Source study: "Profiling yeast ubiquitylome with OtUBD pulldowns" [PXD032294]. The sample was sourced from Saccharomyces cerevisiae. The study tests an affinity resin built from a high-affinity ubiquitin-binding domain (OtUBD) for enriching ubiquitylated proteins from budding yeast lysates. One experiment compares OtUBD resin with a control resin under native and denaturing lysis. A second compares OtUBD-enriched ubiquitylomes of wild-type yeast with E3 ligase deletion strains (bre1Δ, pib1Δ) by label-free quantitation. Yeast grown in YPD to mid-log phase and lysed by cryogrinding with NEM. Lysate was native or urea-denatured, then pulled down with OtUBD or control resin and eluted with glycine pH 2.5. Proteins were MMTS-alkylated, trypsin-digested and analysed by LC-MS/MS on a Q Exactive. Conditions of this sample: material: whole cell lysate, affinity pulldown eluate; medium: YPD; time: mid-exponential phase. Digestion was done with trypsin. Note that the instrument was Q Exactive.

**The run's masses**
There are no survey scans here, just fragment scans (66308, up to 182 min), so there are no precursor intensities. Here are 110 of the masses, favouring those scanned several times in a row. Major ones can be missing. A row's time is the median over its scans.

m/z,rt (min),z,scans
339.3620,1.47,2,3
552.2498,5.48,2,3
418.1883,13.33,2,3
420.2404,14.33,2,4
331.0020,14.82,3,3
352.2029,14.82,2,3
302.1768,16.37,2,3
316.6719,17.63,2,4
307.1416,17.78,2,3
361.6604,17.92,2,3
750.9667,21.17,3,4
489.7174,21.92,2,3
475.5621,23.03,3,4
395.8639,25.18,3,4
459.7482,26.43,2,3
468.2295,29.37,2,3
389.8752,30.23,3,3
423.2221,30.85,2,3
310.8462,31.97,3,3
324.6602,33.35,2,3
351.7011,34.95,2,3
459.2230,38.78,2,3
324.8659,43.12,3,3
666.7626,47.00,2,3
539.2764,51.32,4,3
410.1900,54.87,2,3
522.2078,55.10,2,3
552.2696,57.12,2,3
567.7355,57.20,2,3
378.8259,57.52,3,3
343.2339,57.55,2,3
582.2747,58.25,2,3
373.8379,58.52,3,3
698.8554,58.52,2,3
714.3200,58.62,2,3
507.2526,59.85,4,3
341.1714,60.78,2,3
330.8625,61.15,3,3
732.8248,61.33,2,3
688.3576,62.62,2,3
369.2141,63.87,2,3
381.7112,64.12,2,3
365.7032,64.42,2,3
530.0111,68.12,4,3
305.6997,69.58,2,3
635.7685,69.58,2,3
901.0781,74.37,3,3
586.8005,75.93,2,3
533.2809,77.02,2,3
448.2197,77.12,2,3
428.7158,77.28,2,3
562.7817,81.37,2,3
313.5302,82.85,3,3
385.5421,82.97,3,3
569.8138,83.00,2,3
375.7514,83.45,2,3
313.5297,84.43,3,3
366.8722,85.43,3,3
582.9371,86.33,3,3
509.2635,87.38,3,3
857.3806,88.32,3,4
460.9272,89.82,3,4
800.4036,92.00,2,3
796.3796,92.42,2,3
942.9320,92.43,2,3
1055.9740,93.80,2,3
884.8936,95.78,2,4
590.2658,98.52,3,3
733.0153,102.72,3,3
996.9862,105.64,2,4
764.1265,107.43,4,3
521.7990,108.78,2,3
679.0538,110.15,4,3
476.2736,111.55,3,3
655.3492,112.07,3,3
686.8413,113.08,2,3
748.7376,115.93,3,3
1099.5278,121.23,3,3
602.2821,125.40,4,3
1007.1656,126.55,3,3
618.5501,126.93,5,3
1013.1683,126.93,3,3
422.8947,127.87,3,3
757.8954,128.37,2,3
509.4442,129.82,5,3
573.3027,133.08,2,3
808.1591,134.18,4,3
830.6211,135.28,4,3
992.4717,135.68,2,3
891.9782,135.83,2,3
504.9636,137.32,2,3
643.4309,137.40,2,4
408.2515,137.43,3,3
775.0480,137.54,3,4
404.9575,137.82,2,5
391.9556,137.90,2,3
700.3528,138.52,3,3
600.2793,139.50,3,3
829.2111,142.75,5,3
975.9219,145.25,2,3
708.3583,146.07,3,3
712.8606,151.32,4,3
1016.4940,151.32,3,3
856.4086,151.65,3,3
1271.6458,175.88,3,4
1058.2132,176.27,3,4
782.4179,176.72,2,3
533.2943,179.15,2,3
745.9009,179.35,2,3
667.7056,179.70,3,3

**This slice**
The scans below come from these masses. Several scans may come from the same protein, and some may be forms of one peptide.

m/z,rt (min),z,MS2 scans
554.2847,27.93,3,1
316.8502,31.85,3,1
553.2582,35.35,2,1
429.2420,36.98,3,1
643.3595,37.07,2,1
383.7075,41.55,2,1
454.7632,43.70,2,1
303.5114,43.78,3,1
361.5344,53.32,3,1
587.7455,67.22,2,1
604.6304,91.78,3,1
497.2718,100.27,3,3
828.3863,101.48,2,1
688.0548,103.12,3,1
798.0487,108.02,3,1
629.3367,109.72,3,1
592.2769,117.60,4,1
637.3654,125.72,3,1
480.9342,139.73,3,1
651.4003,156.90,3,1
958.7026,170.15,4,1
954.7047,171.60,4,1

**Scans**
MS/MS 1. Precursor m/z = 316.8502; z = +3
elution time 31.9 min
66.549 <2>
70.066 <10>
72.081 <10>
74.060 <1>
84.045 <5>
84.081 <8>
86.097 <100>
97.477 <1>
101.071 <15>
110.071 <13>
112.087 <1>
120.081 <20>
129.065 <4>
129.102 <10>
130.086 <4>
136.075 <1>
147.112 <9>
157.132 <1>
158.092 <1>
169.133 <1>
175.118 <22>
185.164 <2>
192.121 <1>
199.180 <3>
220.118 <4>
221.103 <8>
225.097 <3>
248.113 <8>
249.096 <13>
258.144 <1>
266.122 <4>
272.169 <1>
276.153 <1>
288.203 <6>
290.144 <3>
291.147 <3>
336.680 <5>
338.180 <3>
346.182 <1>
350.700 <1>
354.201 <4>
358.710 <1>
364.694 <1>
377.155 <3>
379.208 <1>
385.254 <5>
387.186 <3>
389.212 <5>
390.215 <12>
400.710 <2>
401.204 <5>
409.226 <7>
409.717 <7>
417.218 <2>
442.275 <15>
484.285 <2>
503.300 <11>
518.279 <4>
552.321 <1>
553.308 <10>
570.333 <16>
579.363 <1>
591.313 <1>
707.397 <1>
Peptide matches:
- LQHQGPLR [99%]
Assigned peaks:
- imm. P, 70.066
- imm. Q-NH3, 84.045
- imm. L/I, 86.097
- imm. Q, 101.071
- imm. H, 110.071
- imm. R-NH3, 112.087
- y1-NH3, 158.092
- y1, 175.118
- int. QH, 266.122
- y2, 288.203
- y6(2+), 354.201
- b3, 379.208
- y3, 385.254
- y7-NH3(2+), 409.717
- y4, 442.275
- y5-NH3, 553.308
- y5, 570.333
- y6, 707.397

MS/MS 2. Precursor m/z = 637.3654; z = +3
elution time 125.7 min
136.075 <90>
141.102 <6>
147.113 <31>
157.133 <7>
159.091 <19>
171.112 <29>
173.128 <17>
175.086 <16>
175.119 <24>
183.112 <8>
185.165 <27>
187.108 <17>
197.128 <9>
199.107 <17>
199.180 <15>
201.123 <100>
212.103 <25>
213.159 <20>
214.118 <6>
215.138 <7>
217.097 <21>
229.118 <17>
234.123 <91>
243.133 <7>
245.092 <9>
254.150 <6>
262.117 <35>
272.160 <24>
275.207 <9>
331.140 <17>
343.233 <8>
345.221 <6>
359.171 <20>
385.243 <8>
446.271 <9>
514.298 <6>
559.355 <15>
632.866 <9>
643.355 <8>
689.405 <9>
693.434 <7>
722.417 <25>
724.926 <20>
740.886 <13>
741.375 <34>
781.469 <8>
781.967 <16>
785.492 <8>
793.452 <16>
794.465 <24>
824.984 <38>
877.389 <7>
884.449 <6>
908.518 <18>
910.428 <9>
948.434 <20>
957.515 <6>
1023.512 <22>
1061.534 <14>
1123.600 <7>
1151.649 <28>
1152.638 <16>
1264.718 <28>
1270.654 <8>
Peptide matches:
- NFSLAIIDKNTGLTFKK [99%]
Assigned peaks:
- y1, 147.113
- a2, 234.123
- b2-NH3, 245.092
- int. SLA-H2O, 254.150
- b2, 262.117
- int. SLA, 272.160
- y2, 275.207
- b3-H2O, 331.140
- int. SLAI, 385.243
- y11(2+), 632.866
- y12(2+), 689.405
- y6, 693.434
- y13(2+), 724.926
- y14(2+), 781.469
- y7, 794.465
- y15(2+), 824.984
- y8, 908.518
- y10, 1151.649
- y11, 1264.718

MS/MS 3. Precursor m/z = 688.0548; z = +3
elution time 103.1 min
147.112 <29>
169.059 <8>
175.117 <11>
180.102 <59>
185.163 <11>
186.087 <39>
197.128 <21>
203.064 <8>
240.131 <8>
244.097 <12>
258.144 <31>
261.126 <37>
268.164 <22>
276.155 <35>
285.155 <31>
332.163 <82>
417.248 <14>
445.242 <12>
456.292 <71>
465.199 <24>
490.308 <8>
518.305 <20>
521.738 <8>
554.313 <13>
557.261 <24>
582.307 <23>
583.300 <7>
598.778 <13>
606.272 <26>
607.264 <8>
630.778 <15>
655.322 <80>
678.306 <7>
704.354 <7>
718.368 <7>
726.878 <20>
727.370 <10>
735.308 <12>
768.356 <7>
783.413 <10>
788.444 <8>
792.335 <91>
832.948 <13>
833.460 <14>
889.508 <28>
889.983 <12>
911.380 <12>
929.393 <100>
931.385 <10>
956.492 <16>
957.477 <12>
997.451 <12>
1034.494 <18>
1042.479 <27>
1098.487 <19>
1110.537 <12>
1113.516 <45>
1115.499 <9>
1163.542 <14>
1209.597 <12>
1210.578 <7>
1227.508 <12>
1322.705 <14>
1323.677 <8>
Peptide matches:
- GQVIVIGATNRPDAVDPALR [90%]
Assigned peaks:
- b2-NH3, 169.059
- y1, 175.117
- b2, 186.087
- b3, 285.155
- y4, 456.292
- y14-NH3(2+), 718.368
- y14(2+), 726.878
- y15(2+), 783.413
- y16(2+), 832.948
- y17(2+), 889.508

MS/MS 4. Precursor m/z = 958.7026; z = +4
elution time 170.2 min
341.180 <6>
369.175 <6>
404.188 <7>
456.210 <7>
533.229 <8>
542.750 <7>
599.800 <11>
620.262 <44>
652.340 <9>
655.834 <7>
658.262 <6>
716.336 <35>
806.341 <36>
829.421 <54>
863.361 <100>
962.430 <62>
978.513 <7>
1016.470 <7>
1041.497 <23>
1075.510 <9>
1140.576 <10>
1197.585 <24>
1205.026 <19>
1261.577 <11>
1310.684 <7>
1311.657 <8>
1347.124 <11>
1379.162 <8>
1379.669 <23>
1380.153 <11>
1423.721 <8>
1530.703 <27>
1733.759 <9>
Peptide matches:
- VM[Oxidation]RPTDIPDVGLLC[Methylthio]DLLWSDPDKDIVGWSENDR [99%]
Assigned peaks:
- int. PDK, 341.180
- int. PDVG, 369.175
- y3, 404.188
- int. DPDK, 456.210
- y4, 533.229
- y5, 620.262
- b6-CH4SO, 652.340
- b12(2+), 655.834
- b6, 716.336
- y6, 806.341
- b7, 829.421
- y7, 863.361
- y8, 962.430
- y17(2+), 1016.470
- b9, 1041.497
- y9, 1075.510
- b10, 1140.576
- b11, 1197.585
- y20(2+), 1205.026
- y21(2+), 1261.577
- b12, 1310.684
- b24(2+), 1379.162
- b24(2+)+i, 1379.669
- y13, 1530.703

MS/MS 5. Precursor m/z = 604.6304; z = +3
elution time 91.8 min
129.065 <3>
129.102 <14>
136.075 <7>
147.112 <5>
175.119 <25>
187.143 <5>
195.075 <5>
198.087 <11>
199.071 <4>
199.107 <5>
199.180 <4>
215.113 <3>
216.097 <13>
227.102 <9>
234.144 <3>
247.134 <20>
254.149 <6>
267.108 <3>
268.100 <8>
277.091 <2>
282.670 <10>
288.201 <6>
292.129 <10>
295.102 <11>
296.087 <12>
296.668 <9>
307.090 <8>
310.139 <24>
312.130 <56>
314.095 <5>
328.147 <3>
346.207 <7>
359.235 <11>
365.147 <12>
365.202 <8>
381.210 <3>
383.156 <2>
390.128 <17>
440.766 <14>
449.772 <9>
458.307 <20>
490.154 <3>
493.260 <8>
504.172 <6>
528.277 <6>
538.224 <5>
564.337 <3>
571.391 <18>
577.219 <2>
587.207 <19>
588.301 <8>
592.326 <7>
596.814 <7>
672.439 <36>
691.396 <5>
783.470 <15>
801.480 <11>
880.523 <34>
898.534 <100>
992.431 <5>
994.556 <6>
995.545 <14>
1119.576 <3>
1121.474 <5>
Peptide matches:
- RAHQVVEDGYEFFSK [90%]
Assigned peaks:
- y1-H2O, 129.102
- imm. Y, 136.075
- y1, 147.112
- y2, 234.144
- b4(2+), 247.134
- b5(2+), 296.668
- b3, 365.202
- y3, 381.210
- b4, 493.260
- y4, 528.277
- a5, 564.337
- b5, 592.326
- b6, 691.396
- y8, 992.431
- y9, 1121.474

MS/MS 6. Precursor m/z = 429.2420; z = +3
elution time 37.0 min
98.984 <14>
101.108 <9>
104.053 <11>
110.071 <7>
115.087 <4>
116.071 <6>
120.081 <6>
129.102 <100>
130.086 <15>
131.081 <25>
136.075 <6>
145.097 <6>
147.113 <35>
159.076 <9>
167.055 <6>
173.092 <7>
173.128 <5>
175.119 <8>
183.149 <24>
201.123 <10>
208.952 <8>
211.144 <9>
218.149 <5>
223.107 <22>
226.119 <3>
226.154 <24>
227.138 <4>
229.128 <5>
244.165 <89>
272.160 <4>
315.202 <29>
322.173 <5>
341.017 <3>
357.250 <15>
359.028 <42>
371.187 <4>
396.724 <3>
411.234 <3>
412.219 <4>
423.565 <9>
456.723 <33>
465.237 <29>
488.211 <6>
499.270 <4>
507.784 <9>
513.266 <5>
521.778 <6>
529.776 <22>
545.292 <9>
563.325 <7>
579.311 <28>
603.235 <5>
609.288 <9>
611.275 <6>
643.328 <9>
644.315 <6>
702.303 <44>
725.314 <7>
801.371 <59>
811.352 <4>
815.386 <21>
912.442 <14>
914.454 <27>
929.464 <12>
Peptide matches:
- KVVDRESDIPK [99%]
Assigned peaks:
- a1, 101.108
- y1-H2O, 129.102
- y1-NH3, 130.086
- y1, 147.113
- b2-NH3, 211.144
- y2-H2O, 226.154
- y2-NH3, 227.138
- y2, 244.165
- y3, 357.250
- prec-NH3(3+), 423.565
- b8-NH3(2+), 456.723
- b8(2+), 465.237
- int. DRES, 488.211
- b9-NH3(2+), 513.266
- b9(2+), 521.778
- y9(2+), 529.776
- y10(2+), 579.311
- b8-NH3, 912.442
- b8, 929.464

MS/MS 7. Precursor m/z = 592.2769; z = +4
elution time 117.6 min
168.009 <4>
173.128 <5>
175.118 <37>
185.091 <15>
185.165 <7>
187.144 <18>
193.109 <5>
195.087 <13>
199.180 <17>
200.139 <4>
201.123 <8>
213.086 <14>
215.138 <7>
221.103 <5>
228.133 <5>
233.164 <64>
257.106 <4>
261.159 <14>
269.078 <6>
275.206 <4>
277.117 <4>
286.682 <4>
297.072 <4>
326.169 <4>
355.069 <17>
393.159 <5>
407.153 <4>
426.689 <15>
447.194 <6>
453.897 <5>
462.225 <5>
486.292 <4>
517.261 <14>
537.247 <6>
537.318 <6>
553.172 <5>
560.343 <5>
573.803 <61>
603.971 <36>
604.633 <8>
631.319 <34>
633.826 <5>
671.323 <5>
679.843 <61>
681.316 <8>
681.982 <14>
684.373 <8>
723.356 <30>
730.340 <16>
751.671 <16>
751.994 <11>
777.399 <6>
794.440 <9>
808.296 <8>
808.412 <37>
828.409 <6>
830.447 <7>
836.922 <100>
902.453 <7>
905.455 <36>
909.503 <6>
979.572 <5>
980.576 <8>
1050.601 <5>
Peptide matches:
- IFC[Methylthio]M[Oxidation]HGGLSPDLNSMEQIRR [99%]
Assigned peaks:
- int. LS-CO, 173.128
- y1, 175.118
- int. SP, 185.091
- int. HG, 195.087
- int. LN-CO, 200.139
- int. LS, 201.123
- int. PD, 213.086
- int. LN, 228.133
- a2, 233.164
- b2, 261.159
- int. FC[Methylthio]-CO, 269.078
- y4(2+), 286.682
- int. FC[Methylthio], 297.072
- int. PDL, 326.169
- y8(2+), 517.261
- y9(2+), 573.803
- y16(3+), 603.971
- y10(2+), 631.319
- y11-NH3(2+), 671.323
- y11(2+), 679.843
- y5-NH3, 684.373
- y12(2+), 723.356
- y19(3+), 751.671
- b7, 808.296
- y14(2+), 808.412
- y15-NH3(2+), 828.409
- y15(2+), 836.922
- y7-NH3, 902.453
- y16(2+), 905.455

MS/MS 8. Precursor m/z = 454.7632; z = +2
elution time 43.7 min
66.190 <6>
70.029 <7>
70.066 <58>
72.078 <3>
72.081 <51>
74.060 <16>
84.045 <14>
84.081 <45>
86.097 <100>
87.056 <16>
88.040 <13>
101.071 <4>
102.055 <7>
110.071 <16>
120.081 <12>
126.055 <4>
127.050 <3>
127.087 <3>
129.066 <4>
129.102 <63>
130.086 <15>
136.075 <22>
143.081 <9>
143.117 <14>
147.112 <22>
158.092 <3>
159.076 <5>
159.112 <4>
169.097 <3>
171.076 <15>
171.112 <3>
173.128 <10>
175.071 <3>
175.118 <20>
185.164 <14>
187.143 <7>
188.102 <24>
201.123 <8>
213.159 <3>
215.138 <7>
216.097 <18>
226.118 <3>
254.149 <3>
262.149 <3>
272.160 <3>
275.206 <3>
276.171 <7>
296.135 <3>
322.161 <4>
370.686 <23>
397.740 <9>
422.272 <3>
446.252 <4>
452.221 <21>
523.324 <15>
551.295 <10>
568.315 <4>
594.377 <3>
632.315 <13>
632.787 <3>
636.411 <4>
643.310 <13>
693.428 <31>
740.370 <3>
Compared with scan 2, this peptide measures about 1001.56 Da lighter. Recurring here: scan 2's y1, y2 and y6.
Peptide matches:
- NTGLTFKK [99%]
Assigned peaks:
- imm. T, 74.060
- imm. K-NH3, 84.081
- imm. L/I, 86.097
- a1, 87.056
- imm. F, 120.081
- y1-H2O, 129.102
- y1-NH3, 130.086
- y1, 147.112
- a2, 188.102
- b2, 216.097
- int. TGL-H2O, 254.149
- int. TGL, 272.160
- y2, 275.206
- y7(2+), 397.740
- y3, 422.272
- prec-NH3(2+), 446.252
- y4, 523.324
- y5, 636.411
- y6, 693.428

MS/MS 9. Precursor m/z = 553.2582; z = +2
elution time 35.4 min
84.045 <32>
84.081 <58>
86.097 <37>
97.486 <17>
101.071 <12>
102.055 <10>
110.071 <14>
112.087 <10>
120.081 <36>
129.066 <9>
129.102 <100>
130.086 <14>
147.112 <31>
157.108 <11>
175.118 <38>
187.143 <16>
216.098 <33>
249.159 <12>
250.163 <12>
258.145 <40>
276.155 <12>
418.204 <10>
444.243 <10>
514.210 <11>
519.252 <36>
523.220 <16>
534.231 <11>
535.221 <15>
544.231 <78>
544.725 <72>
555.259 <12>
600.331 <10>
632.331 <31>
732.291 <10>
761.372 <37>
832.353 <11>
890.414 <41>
Peptide matches:
- TNEELTNER [99%]
Assigned peaks:
- imm. E-H2O, 84.045
- imm. L/I, 86.097
- imm. E, 102.055
- imm. R-NH3, 112.087
- y1-H2O, 157.108
- y1, 175.118
- b2, 216.098
- y3, 418.204
- y4, 519.252
- y5, 632.331
- y6, 761.372
- y7, 890.414

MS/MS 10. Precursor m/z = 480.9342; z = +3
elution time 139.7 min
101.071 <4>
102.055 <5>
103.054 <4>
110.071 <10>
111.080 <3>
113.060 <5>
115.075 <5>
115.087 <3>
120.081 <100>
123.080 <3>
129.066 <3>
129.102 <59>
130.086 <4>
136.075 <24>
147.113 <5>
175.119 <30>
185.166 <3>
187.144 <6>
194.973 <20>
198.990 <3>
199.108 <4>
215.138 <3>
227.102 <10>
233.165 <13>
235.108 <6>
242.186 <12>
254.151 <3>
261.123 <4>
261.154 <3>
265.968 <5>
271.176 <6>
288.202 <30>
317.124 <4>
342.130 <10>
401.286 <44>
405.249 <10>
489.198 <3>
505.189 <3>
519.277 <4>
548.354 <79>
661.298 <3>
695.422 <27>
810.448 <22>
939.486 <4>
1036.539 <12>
Peptide matches:
- IKYPEN[Deamidated]FFILR [60%]
- IKYPEN[Deamidated]FFLLR [40%]
These differ only by I and L, which have the same mass.
Assigned peaks, assuming the first:
- imm. E, 102.055
- imm. F, 120.081
- imm. Y, 136.075
- y1, 175.119
- int. PE-CO, 199.108
- int. PE, 227.102
- b2, 242.186
- int. YP, 261.123
- y2-NH3, 271.176
- y2, 288.202
- int. PEN[Deamidated], 342.130
- y3, 401.286
- b3, 405.249
- int. PEN[Deamidated]F, 489.198
- int. YPEN[Deamidated], 505.189
- y4, 548.354
- y5, 695.422
- y6, 810.448
- y7, 939.486
- y8, 1036.539

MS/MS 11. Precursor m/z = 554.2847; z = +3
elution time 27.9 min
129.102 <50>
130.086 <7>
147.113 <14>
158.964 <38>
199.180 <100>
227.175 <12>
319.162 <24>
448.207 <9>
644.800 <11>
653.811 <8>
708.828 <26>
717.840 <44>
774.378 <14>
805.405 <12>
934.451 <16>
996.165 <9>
Peptide matches:
- LIEENKETQKEGDK [99%]
Assigned peaks:
- y1-H2O, 129.102
- y1-NH3, 130.086
- y1, 147.113
- a2, 199.180
- b2, 227.175
- y3, 319.162
- y4, 448.207
- y11-NH3(2+), 644.800
- y12-H2O(2+), 708.828
- y12(2+), 717.840
- y13(2+), 774.378
- y7, 805.405
- y8, 934.451

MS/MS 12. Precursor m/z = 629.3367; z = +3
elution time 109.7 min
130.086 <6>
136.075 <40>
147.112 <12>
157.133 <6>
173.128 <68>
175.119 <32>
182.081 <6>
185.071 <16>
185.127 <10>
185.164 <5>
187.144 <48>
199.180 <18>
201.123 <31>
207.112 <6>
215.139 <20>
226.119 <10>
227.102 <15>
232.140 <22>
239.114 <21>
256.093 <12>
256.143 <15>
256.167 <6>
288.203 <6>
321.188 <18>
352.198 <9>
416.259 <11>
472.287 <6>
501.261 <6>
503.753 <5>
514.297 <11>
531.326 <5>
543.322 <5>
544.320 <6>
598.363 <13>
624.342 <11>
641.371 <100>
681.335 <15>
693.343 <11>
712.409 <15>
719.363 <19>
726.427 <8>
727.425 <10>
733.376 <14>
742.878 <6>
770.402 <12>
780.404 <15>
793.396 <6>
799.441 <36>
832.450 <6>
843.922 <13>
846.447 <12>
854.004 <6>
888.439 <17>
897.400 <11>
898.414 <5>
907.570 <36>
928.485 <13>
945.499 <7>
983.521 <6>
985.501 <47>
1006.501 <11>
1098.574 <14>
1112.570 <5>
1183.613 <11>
Peptide matches:
- SLQATSSILGESAPQLQR [99%]
Assigned peaks:
- a2, 173.128
- y1, 175.119
- b2, 201.123
- int. PQ, 226.119
- y5(2+), 321.188
- y3, 416.259
- b5, 501.261
- y4, 544.320
- y5-NH3, 624.342
- y5, 641.371
- y6, 712.409
- b8-H2O, 770.402
- y7, 799.441
- y8, 928.485
- y9, 985.501
- y10, 1098.574

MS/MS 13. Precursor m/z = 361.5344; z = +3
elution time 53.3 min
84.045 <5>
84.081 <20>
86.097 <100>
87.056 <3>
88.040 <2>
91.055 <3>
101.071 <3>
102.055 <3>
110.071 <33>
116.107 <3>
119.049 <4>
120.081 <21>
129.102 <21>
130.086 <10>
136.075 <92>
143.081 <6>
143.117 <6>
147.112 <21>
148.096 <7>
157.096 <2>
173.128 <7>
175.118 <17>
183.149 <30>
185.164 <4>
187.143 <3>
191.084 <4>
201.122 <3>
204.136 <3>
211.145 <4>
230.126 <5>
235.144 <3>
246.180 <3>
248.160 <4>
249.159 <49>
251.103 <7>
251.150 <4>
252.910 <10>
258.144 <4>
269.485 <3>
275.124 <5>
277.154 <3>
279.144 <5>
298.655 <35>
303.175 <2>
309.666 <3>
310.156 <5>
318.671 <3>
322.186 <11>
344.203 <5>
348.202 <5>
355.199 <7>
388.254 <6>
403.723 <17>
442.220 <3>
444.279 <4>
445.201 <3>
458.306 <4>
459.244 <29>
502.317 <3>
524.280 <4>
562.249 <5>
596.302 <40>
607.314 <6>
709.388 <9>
Peptide matches:
- YIPIHHFR [99%]
Assigned peaks:
- imm. L/I, 86.097
- imm. H, 110.071
- imm. F, 120.081
- imm. Y, 136.075
- y1, 175.118
- int. IP-CO, 183.149
- int. IP, 211.145
- y3(2+), 230.126
- a2, 249.159
- int. IH, 251.150
- y6(3+), 269.485
- int. HH, 275.124
- b2, 277.154
- y4(2+), 298.655
- y2, 322.186
- int. PIH, 348.202
- y5(2+), 355.199
- y6(2+), 403.723
- y3-NH3, 442.220
- y3, 459.244
- y4, 596.302
- y5, 709.388

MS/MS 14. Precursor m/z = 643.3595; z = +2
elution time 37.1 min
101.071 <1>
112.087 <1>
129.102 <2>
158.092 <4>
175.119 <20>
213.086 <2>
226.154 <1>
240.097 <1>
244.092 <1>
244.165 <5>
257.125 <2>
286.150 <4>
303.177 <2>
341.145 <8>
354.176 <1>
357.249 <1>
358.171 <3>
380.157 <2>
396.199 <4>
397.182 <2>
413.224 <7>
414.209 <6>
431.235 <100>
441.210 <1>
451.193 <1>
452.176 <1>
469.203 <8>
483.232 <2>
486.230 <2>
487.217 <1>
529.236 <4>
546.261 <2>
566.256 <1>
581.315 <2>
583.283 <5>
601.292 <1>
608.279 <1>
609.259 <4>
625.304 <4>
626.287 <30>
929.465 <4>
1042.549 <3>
Same neutral mass as scan 6, at another charge and at about the same time. Shared peaks include that scan's b8, y2 and y3.
Peptide matches:
- KVVDRESDIPK [60%]
- another sequence or form [40%]
Assigned peaks:
- imm. R-NH3, 112.087
- y1-H2O, 129.102
- y2-H2O, 226.154
- y2, 244.165
- y3, 357.249
- y7-NH3(2+), 414.209
- b8, 929.465
- b9, 1042.549

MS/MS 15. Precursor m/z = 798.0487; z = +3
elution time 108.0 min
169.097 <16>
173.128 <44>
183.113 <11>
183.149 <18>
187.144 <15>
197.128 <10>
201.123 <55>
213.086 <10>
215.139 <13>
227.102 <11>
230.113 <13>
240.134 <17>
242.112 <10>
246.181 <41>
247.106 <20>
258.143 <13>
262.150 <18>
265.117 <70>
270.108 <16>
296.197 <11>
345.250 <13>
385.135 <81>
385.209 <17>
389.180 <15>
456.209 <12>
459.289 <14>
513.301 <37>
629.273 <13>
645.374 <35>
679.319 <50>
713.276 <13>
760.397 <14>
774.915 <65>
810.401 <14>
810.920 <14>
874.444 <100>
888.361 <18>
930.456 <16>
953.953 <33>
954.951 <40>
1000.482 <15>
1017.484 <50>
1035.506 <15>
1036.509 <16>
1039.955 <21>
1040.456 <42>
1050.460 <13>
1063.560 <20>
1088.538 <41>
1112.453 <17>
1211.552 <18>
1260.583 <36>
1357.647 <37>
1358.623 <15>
Peptide matches:
- EYTEKPSLSPGDDVNDWNVVK [90%]
Assigned peaks:
- y3(2+), 173.128
- int. SL-H2O, 183.113
- int. SL, 201.123
- int. EK-H2O, 240.134
- int. SPG, 242.112
- y2, 246.181
- int. EK, 258.143
- a2, 265.117
- int. PGD, 270.108
- y3, 345.250
- int. PGDD, 385.135
- int. PSLS, 385.209
- y4, 459.289
- y5, 645.374
- y12(2+), 679.319
- y6, 760.397
- y7, 874.444
- b8-H2O, 930.456
- b9-H2O, 1017.484
- b9, 1035.506
- b9+i, 1036.509
- y9, 1088.538
- y11, 1260.583
- y12, 1357.647

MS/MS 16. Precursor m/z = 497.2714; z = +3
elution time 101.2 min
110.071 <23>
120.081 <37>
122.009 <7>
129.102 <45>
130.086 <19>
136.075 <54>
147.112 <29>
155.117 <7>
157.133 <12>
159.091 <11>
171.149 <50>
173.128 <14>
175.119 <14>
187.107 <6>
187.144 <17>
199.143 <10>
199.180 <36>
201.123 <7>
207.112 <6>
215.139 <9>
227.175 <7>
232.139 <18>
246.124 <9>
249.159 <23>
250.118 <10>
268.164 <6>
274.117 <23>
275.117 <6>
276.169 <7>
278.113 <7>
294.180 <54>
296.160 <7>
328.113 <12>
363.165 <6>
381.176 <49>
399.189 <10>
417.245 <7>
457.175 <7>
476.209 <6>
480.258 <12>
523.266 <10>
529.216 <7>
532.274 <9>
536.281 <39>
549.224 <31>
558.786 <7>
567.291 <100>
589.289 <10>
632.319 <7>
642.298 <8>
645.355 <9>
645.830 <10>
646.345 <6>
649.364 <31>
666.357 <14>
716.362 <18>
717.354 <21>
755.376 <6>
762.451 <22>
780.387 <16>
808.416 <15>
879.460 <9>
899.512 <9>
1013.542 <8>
Peptide matches: no peptide assigned

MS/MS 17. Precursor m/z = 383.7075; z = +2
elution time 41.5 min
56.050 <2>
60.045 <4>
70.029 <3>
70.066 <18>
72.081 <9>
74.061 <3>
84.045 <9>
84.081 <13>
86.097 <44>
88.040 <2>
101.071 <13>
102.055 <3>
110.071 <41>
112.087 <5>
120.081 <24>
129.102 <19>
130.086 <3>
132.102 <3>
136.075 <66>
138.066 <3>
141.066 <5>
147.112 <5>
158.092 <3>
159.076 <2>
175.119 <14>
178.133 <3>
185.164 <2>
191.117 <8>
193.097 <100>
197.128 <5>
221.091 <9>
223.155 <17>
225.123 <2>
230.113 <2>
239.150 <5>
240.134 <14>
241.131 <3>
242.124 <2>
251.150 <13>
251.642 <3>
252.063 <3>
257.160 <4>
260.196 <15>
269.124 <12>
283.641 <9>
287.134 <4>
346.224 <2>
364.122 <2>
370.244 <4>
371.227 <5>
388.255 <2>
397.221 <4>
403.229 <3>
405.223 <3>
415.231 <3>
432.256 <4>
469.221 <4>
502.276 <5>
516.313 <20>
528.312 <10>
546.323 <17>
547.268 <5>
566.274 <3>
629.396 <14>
Peptide matches:
- GYGTQKI [95%]
Assigned peaks:
- imm. T, 74.061
- imm. Q-NH3, 84.045
- imm. K-NH3, 84.081
- imm. L/I, 86.097
- imm. Q, 101.071
- y1, 132.102
- imm. Y, 136.075
- int. GT-H2O, 141.066
- int. GT, 159.076
- a2, 193.097
- b2, 221.091
- int. TQ, 230.113
- int. QK, 257.160
- y2, 260.196
- int. GTQ-H2O, 269.124
- int. GTQ, 287.134
- y3-H2O, 370.244
- y3-NH3, 371.227
- y3, 388.255
- int. GTQK, 415.231
- y5-H2O, 528.312
- y5, 546.323

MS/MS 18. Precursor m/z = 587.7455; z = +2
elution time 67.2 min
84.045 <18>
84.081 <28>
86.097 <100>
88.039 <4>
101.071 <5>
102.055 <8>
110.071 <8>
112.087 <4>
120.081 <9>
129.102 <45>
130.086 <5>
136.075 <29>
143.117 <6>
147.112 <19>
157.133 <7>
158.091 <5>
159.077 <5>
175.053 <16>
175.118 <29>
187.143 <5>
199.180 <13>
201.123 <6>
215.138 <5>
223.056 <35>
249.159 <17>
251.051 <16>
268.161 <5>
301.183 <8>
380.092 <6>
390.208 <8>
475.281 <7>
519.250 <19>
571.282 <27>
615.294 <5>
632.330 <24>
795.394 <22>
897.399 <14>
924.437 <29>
Peptide matches:
- TC[Methylthio]EYIESQR [99%]
Assigned peaks:
- imm. E-H2O, 84.045
- imm. L/I, 86.097
- imm. Q, 101.071
- imm. E, 102.055
- imm. R-NH3, 112.087
- imm. Y, 136.075
- y1-NH3, 158.091
- y1, 175.118
- a2, 223.056
- b2, 251.051
- b3, 380.092
- y3, 390.208
- y4, 519.250
- y5, 632.330
- y6, 795.394
- y7, 924.437

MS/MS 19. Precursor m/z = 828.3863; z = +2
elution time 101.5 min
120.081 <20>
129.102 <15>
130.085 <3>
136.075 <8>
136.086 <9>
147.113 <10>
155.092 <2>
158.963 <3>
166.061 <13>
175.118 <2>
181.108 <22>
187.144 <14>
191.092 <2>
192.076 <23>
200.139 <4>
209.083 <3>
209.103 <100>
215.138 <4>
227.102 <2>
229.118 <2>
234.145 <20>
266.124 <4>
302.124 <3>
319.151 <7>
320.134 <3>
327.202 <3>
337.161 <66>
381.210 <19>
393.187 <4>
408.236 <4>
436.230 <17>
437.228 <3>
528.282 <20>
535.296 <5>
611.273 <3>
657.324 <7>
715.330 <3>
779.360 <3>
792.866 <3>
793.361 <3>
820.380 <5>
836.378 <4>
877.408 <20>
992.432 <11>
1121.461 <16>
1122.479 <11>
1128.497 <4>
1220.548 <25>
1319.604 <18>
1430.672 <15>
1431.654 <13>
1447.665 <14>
Compared with scan 5, this peptide measures about 156.11 Da lighter. Recurring here: scan 5's y1, y2, y3, y4, y8 and y9. Shifted by that mass: scan 5's b6 to 535.296 (b5 here).
Peptide matches:
- AHQVVEDGYEFFSK [99%]
Assigned peaks:
- imm. F, 120.081
- y1-H2O, 129.102
- y1-NH3, 130.085
- imm. Y, 136.075
- y1, 147.113
- a2, 181.108
- b2-H2O, 191.092
- b2, 209.103
- int. VE, 229.118
- y2, 234.145
- int. HQ, 266.124
- b3-H2O, 319.151
- b3-NH3, 320.134
- int. QVV, 327.202
- b3, 337.161
- y3, 381.210
- a4, 408.236
- b4, 436.230
- y4, 528.282
- b5, 535.296
- y5, 657.324
- y12-H2O(2+), 715.330
- b7, 779.360
- y13(2+), 792.866
- y13(2+)+i, 793.361
- y6, 820.380
- b8, 836.378
- y7, 877.408
- y8, 992.432
- y9, 1121.461
- b10, 1128.497
- y10, 1220.548
- y11, 1319.604
- y12-NH3, 1430.672
- y12, 1447.665

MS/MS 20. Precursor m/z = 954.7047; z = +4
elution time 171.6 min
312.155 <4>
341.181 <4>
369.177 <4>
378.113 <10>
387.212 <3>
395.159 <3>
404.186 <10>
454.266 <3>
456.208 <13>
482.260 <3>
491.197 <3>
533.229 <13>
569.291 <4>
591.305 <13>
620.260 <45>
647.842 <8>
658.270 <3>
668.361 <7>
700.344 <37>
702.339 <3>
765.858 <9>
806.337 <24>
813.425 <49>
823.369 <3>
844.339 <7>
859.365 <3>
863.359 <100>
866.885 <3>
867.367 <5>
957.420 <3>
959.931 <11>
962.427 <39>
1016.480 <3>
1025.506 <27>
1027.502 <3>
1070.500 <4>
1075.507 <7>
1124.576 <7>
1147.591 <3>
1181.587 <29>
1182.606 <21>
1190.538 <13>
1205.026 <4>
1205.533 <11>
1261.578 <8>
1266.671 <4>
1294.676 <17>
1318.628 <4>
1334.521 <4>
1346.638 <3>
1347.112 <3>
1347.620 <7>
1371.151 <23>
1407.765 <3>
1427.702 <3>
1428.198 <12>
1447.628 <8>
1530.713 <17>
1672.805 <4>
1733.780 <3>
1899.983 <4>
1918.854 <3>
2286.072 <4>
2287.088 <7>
Compared with scan 4, this peptide measures about 15.99 Da lighter. The peaks in common include scan 4's y6, y7, y8, y9, y13, y17(2+), y20(2+) and y21(2+). Shifted by that mass: scan 4's b6 to 700.344, b7 to 813.425, b9 to 1025.506, b10 to 1124.576, b11 to 1181.587.
Peptide matches:
- VMRPTDIPDVGLLC[Methylthio]DLLWSDPDKDIVGWSENDR [99%]
Assigned peaks:
- int. PDV, 312.155
- int. PDK, 341.181
- int. PDVG, 369.177
- int. LC[Methylthio]D, 378.113
- b3, 387.212
- y6-NH3(2+), 395.159
- y3, 404.186
- int. DPDK, 456.208
- int. PDVGL, 482.260
- int. LLC[Methylthio]D, 491.197
- y4, 533.229
- int. PDKDI, 569.291
- b11(2+), 591.305
- y5, 620.260
- b12(2+), 647.842
- int. PDKDIV, 668.361
- b6, 700.344
- y13(2+), 765.858
- y6, 806.337
- b7, 813.425
- y14(2+), 823.369
- y7, 863.359
- y15(2+), 866.885
- y16(2+), 959.931
- y8, 962.427
- y17(2+), 1016.480
- b9, 1025.506
- y9, 1075.507
- b10, 1124.576
- b11, 1181.587
- y10, 1190.538
- y20(2+), 1205.026
- y21(2+), 1261.578
- b12, 1294.676
- y11, 1318.628
- y23(2+), 1346.638
- b24(2+), 1371.151
- b13, 1407.765
- b25(2+), 1427.702
- y13, 1530.713
- y16, 1918.854
- b20, 2286.072
- b20+i, 2287.088

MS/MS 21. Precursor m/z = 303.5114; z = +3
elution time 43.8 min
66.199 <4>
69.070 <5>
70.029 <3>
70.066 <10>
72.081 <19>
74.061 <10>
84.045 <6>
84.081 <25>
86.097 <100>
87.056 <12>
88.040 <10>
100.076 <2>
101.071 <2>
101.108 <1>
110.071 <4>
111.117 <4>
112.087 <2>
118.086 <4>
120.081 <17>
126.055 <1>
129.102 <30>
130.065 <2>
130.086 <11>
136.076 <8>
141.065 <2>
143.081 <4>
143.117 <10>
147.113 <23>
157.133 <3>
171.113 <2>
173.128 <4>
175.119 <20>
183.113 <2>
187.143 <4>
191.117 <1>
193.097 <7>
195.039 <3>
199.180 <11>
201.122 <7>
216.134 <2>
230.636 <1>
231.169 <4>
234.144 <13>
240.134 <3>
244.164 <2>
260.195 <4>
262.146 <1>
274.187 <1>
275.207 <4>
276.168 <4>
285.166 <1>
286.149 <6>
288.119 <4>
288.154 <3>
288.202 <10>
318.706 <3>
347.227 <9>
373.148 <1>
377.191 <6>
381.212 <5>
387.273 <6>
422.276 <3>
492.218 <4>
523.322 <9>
The same neutral mass as scan 8, in a different charge state and at about the same time. Shared peaks include that scan's y1, y2, y3 and y4.
Peptide matches:
- NTGLTFKK [95%]
Assigned peaks:
- y1(2+), 74.061
- imm. K-NH3, 84.081
- imm. L/I, 86.097
- a1, 87.056
- imm. K, 101.108
- imm. F, 120.081
- y1-H2O, 129.102
- y1-NH3, 130.086
- y1, 147.113
- y2, 275.207
- y5(2+), 318.706
- y3, 422.276
- y4, 523.322

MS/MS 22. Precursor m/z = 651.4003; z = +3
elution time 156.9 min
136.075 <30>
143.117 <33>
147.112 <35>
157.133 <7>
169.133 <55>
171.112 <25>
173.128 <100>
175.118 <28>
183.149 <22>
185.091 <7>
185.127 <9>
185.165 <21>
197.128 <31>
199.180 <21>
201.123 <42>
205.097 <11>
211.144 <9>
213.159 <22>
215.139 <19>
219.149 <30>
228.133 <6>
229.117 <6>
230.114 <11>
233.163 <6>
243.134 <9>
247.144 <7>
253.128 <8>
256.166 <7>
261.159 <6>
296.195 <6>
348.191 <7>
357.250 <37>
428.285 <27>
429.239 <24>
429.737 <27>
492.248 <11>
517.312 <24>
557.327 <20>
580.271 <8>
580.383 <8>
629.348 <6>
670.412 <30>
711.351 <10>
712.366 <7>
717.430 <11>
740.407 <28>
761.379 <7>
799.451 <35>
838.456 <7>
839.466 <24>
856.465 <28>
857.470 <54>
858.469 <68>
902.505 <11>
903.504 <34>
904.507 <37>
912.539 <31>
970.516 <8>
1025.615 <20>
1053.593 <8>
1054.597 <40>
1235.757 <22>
Peptide matches:
- SIFIKQPILLELEAPIK [99%]
Assigned peaks:
- y1, 147.112
- a2, 173.128
- b2, 201.123
- b3, 348.191
- y3, 357.250
- y4, 428.285
- int. FIKQ, 517.312
- y5, 557.327
- y6, 670.412
- b6, 717.430
- y7, 799.451
- y8, 912.539
- y9, 1025.615
- y11, 1235.757

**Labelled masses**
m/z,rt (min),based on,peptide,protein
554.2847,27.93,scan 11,LIEENKETQKEGDK,UBP12
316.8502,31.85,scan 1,LQHQGPLR,VPS35
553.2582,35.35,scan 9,TNEELTNER,YTA7
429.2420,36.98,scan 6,KVVDRESDIPK,PRE4
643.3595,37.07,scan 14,KVVDRESDIPK (uncertain),"PRE4, if the peptide is right"
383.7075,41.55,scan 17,GYGTQKI,PRE4
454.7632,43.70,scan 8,NTGLTFKK,PRE4
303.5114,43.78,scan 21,NTGLTFKK,PRE4
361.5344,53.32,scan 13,YIPIHHFR,VPS35
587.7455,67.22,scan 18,TC[Methylthio]EYIESQR,VPS35
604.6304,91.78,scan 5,RAHQVVEDGYEFFSK,GLC7
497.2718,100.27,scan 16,no label,-
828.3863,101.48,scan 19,AHQVVEDGYEFFSK,GLC7
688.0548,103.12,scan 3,GQVIVIGATNRPDAVDPALR,YTA7
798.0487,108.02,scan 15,EYTEKPSLSPGDDVNDWNVVK,UBP12
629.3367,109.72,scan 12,SLQATSSILGESAPQLQR,FKH1
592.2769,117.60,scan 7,IFC[Methylthio]M[Oxidation]HGGLSPDLNSMEQIRR,GLC7
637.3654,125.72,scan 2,NFSLAIIDKNTGLTFKK,PRE4
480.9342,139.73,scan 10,IKYPEN[Deamidated]FFILR (I or L uncertain),GLC7 (or a close relative)
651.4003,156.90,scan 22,SIFIKQPILLELEAPIK,GLC7
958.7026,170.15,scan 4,VM[Oxidation]RPTDIPDVGLLC[Methylthio]DLLWSDPDKDIVGWSENDR,GLC7
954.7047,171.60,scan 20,VMRPTDIPDVGLLC[Methylthio]DLLWSDPDKDIVGWSENDR,GLC7

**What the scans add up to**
- Scans 1, 13 and 18: 3 peptides of Vacuolar protein sorting-associated protein 35 (VPS35, P34110). These scans cover residues 178-185, 916-923 and 925-933 of its 944 residues.
- Scans 2, 6, 8, 17 and 21: 4 peptides of Proteasome subunit beta type-7 (PRE4, P30657). These scans cover residues 190-200, 227-243 and 260-266 of its 266 residues. Scan 14 may belong here too.
- Scans 3 and 9: 2 peptides of ATPase histone chaperone YTA7 (YTA7, P40340). These scans cover residues 101-109 and 553-572 of its 1379 residues.
- Scans 4, 5, 7, 10, 19, 20 and 22: 6 peptides of Serine/threonine-protein phosphatase PP1-2 (GLC7, P32598). These scans cover residues 43-59, 111-121, 168-220 and 245-259 of its 312 residues. 1 of the peptides could also come from a close relative.
- Scans 11 and 15: 2 peptides of Ubiquitin carboxyl-terminal hydrolase 12 (UBP12, P39538). These scans cover residues 109-122 and 484-504 of its 1254 residues.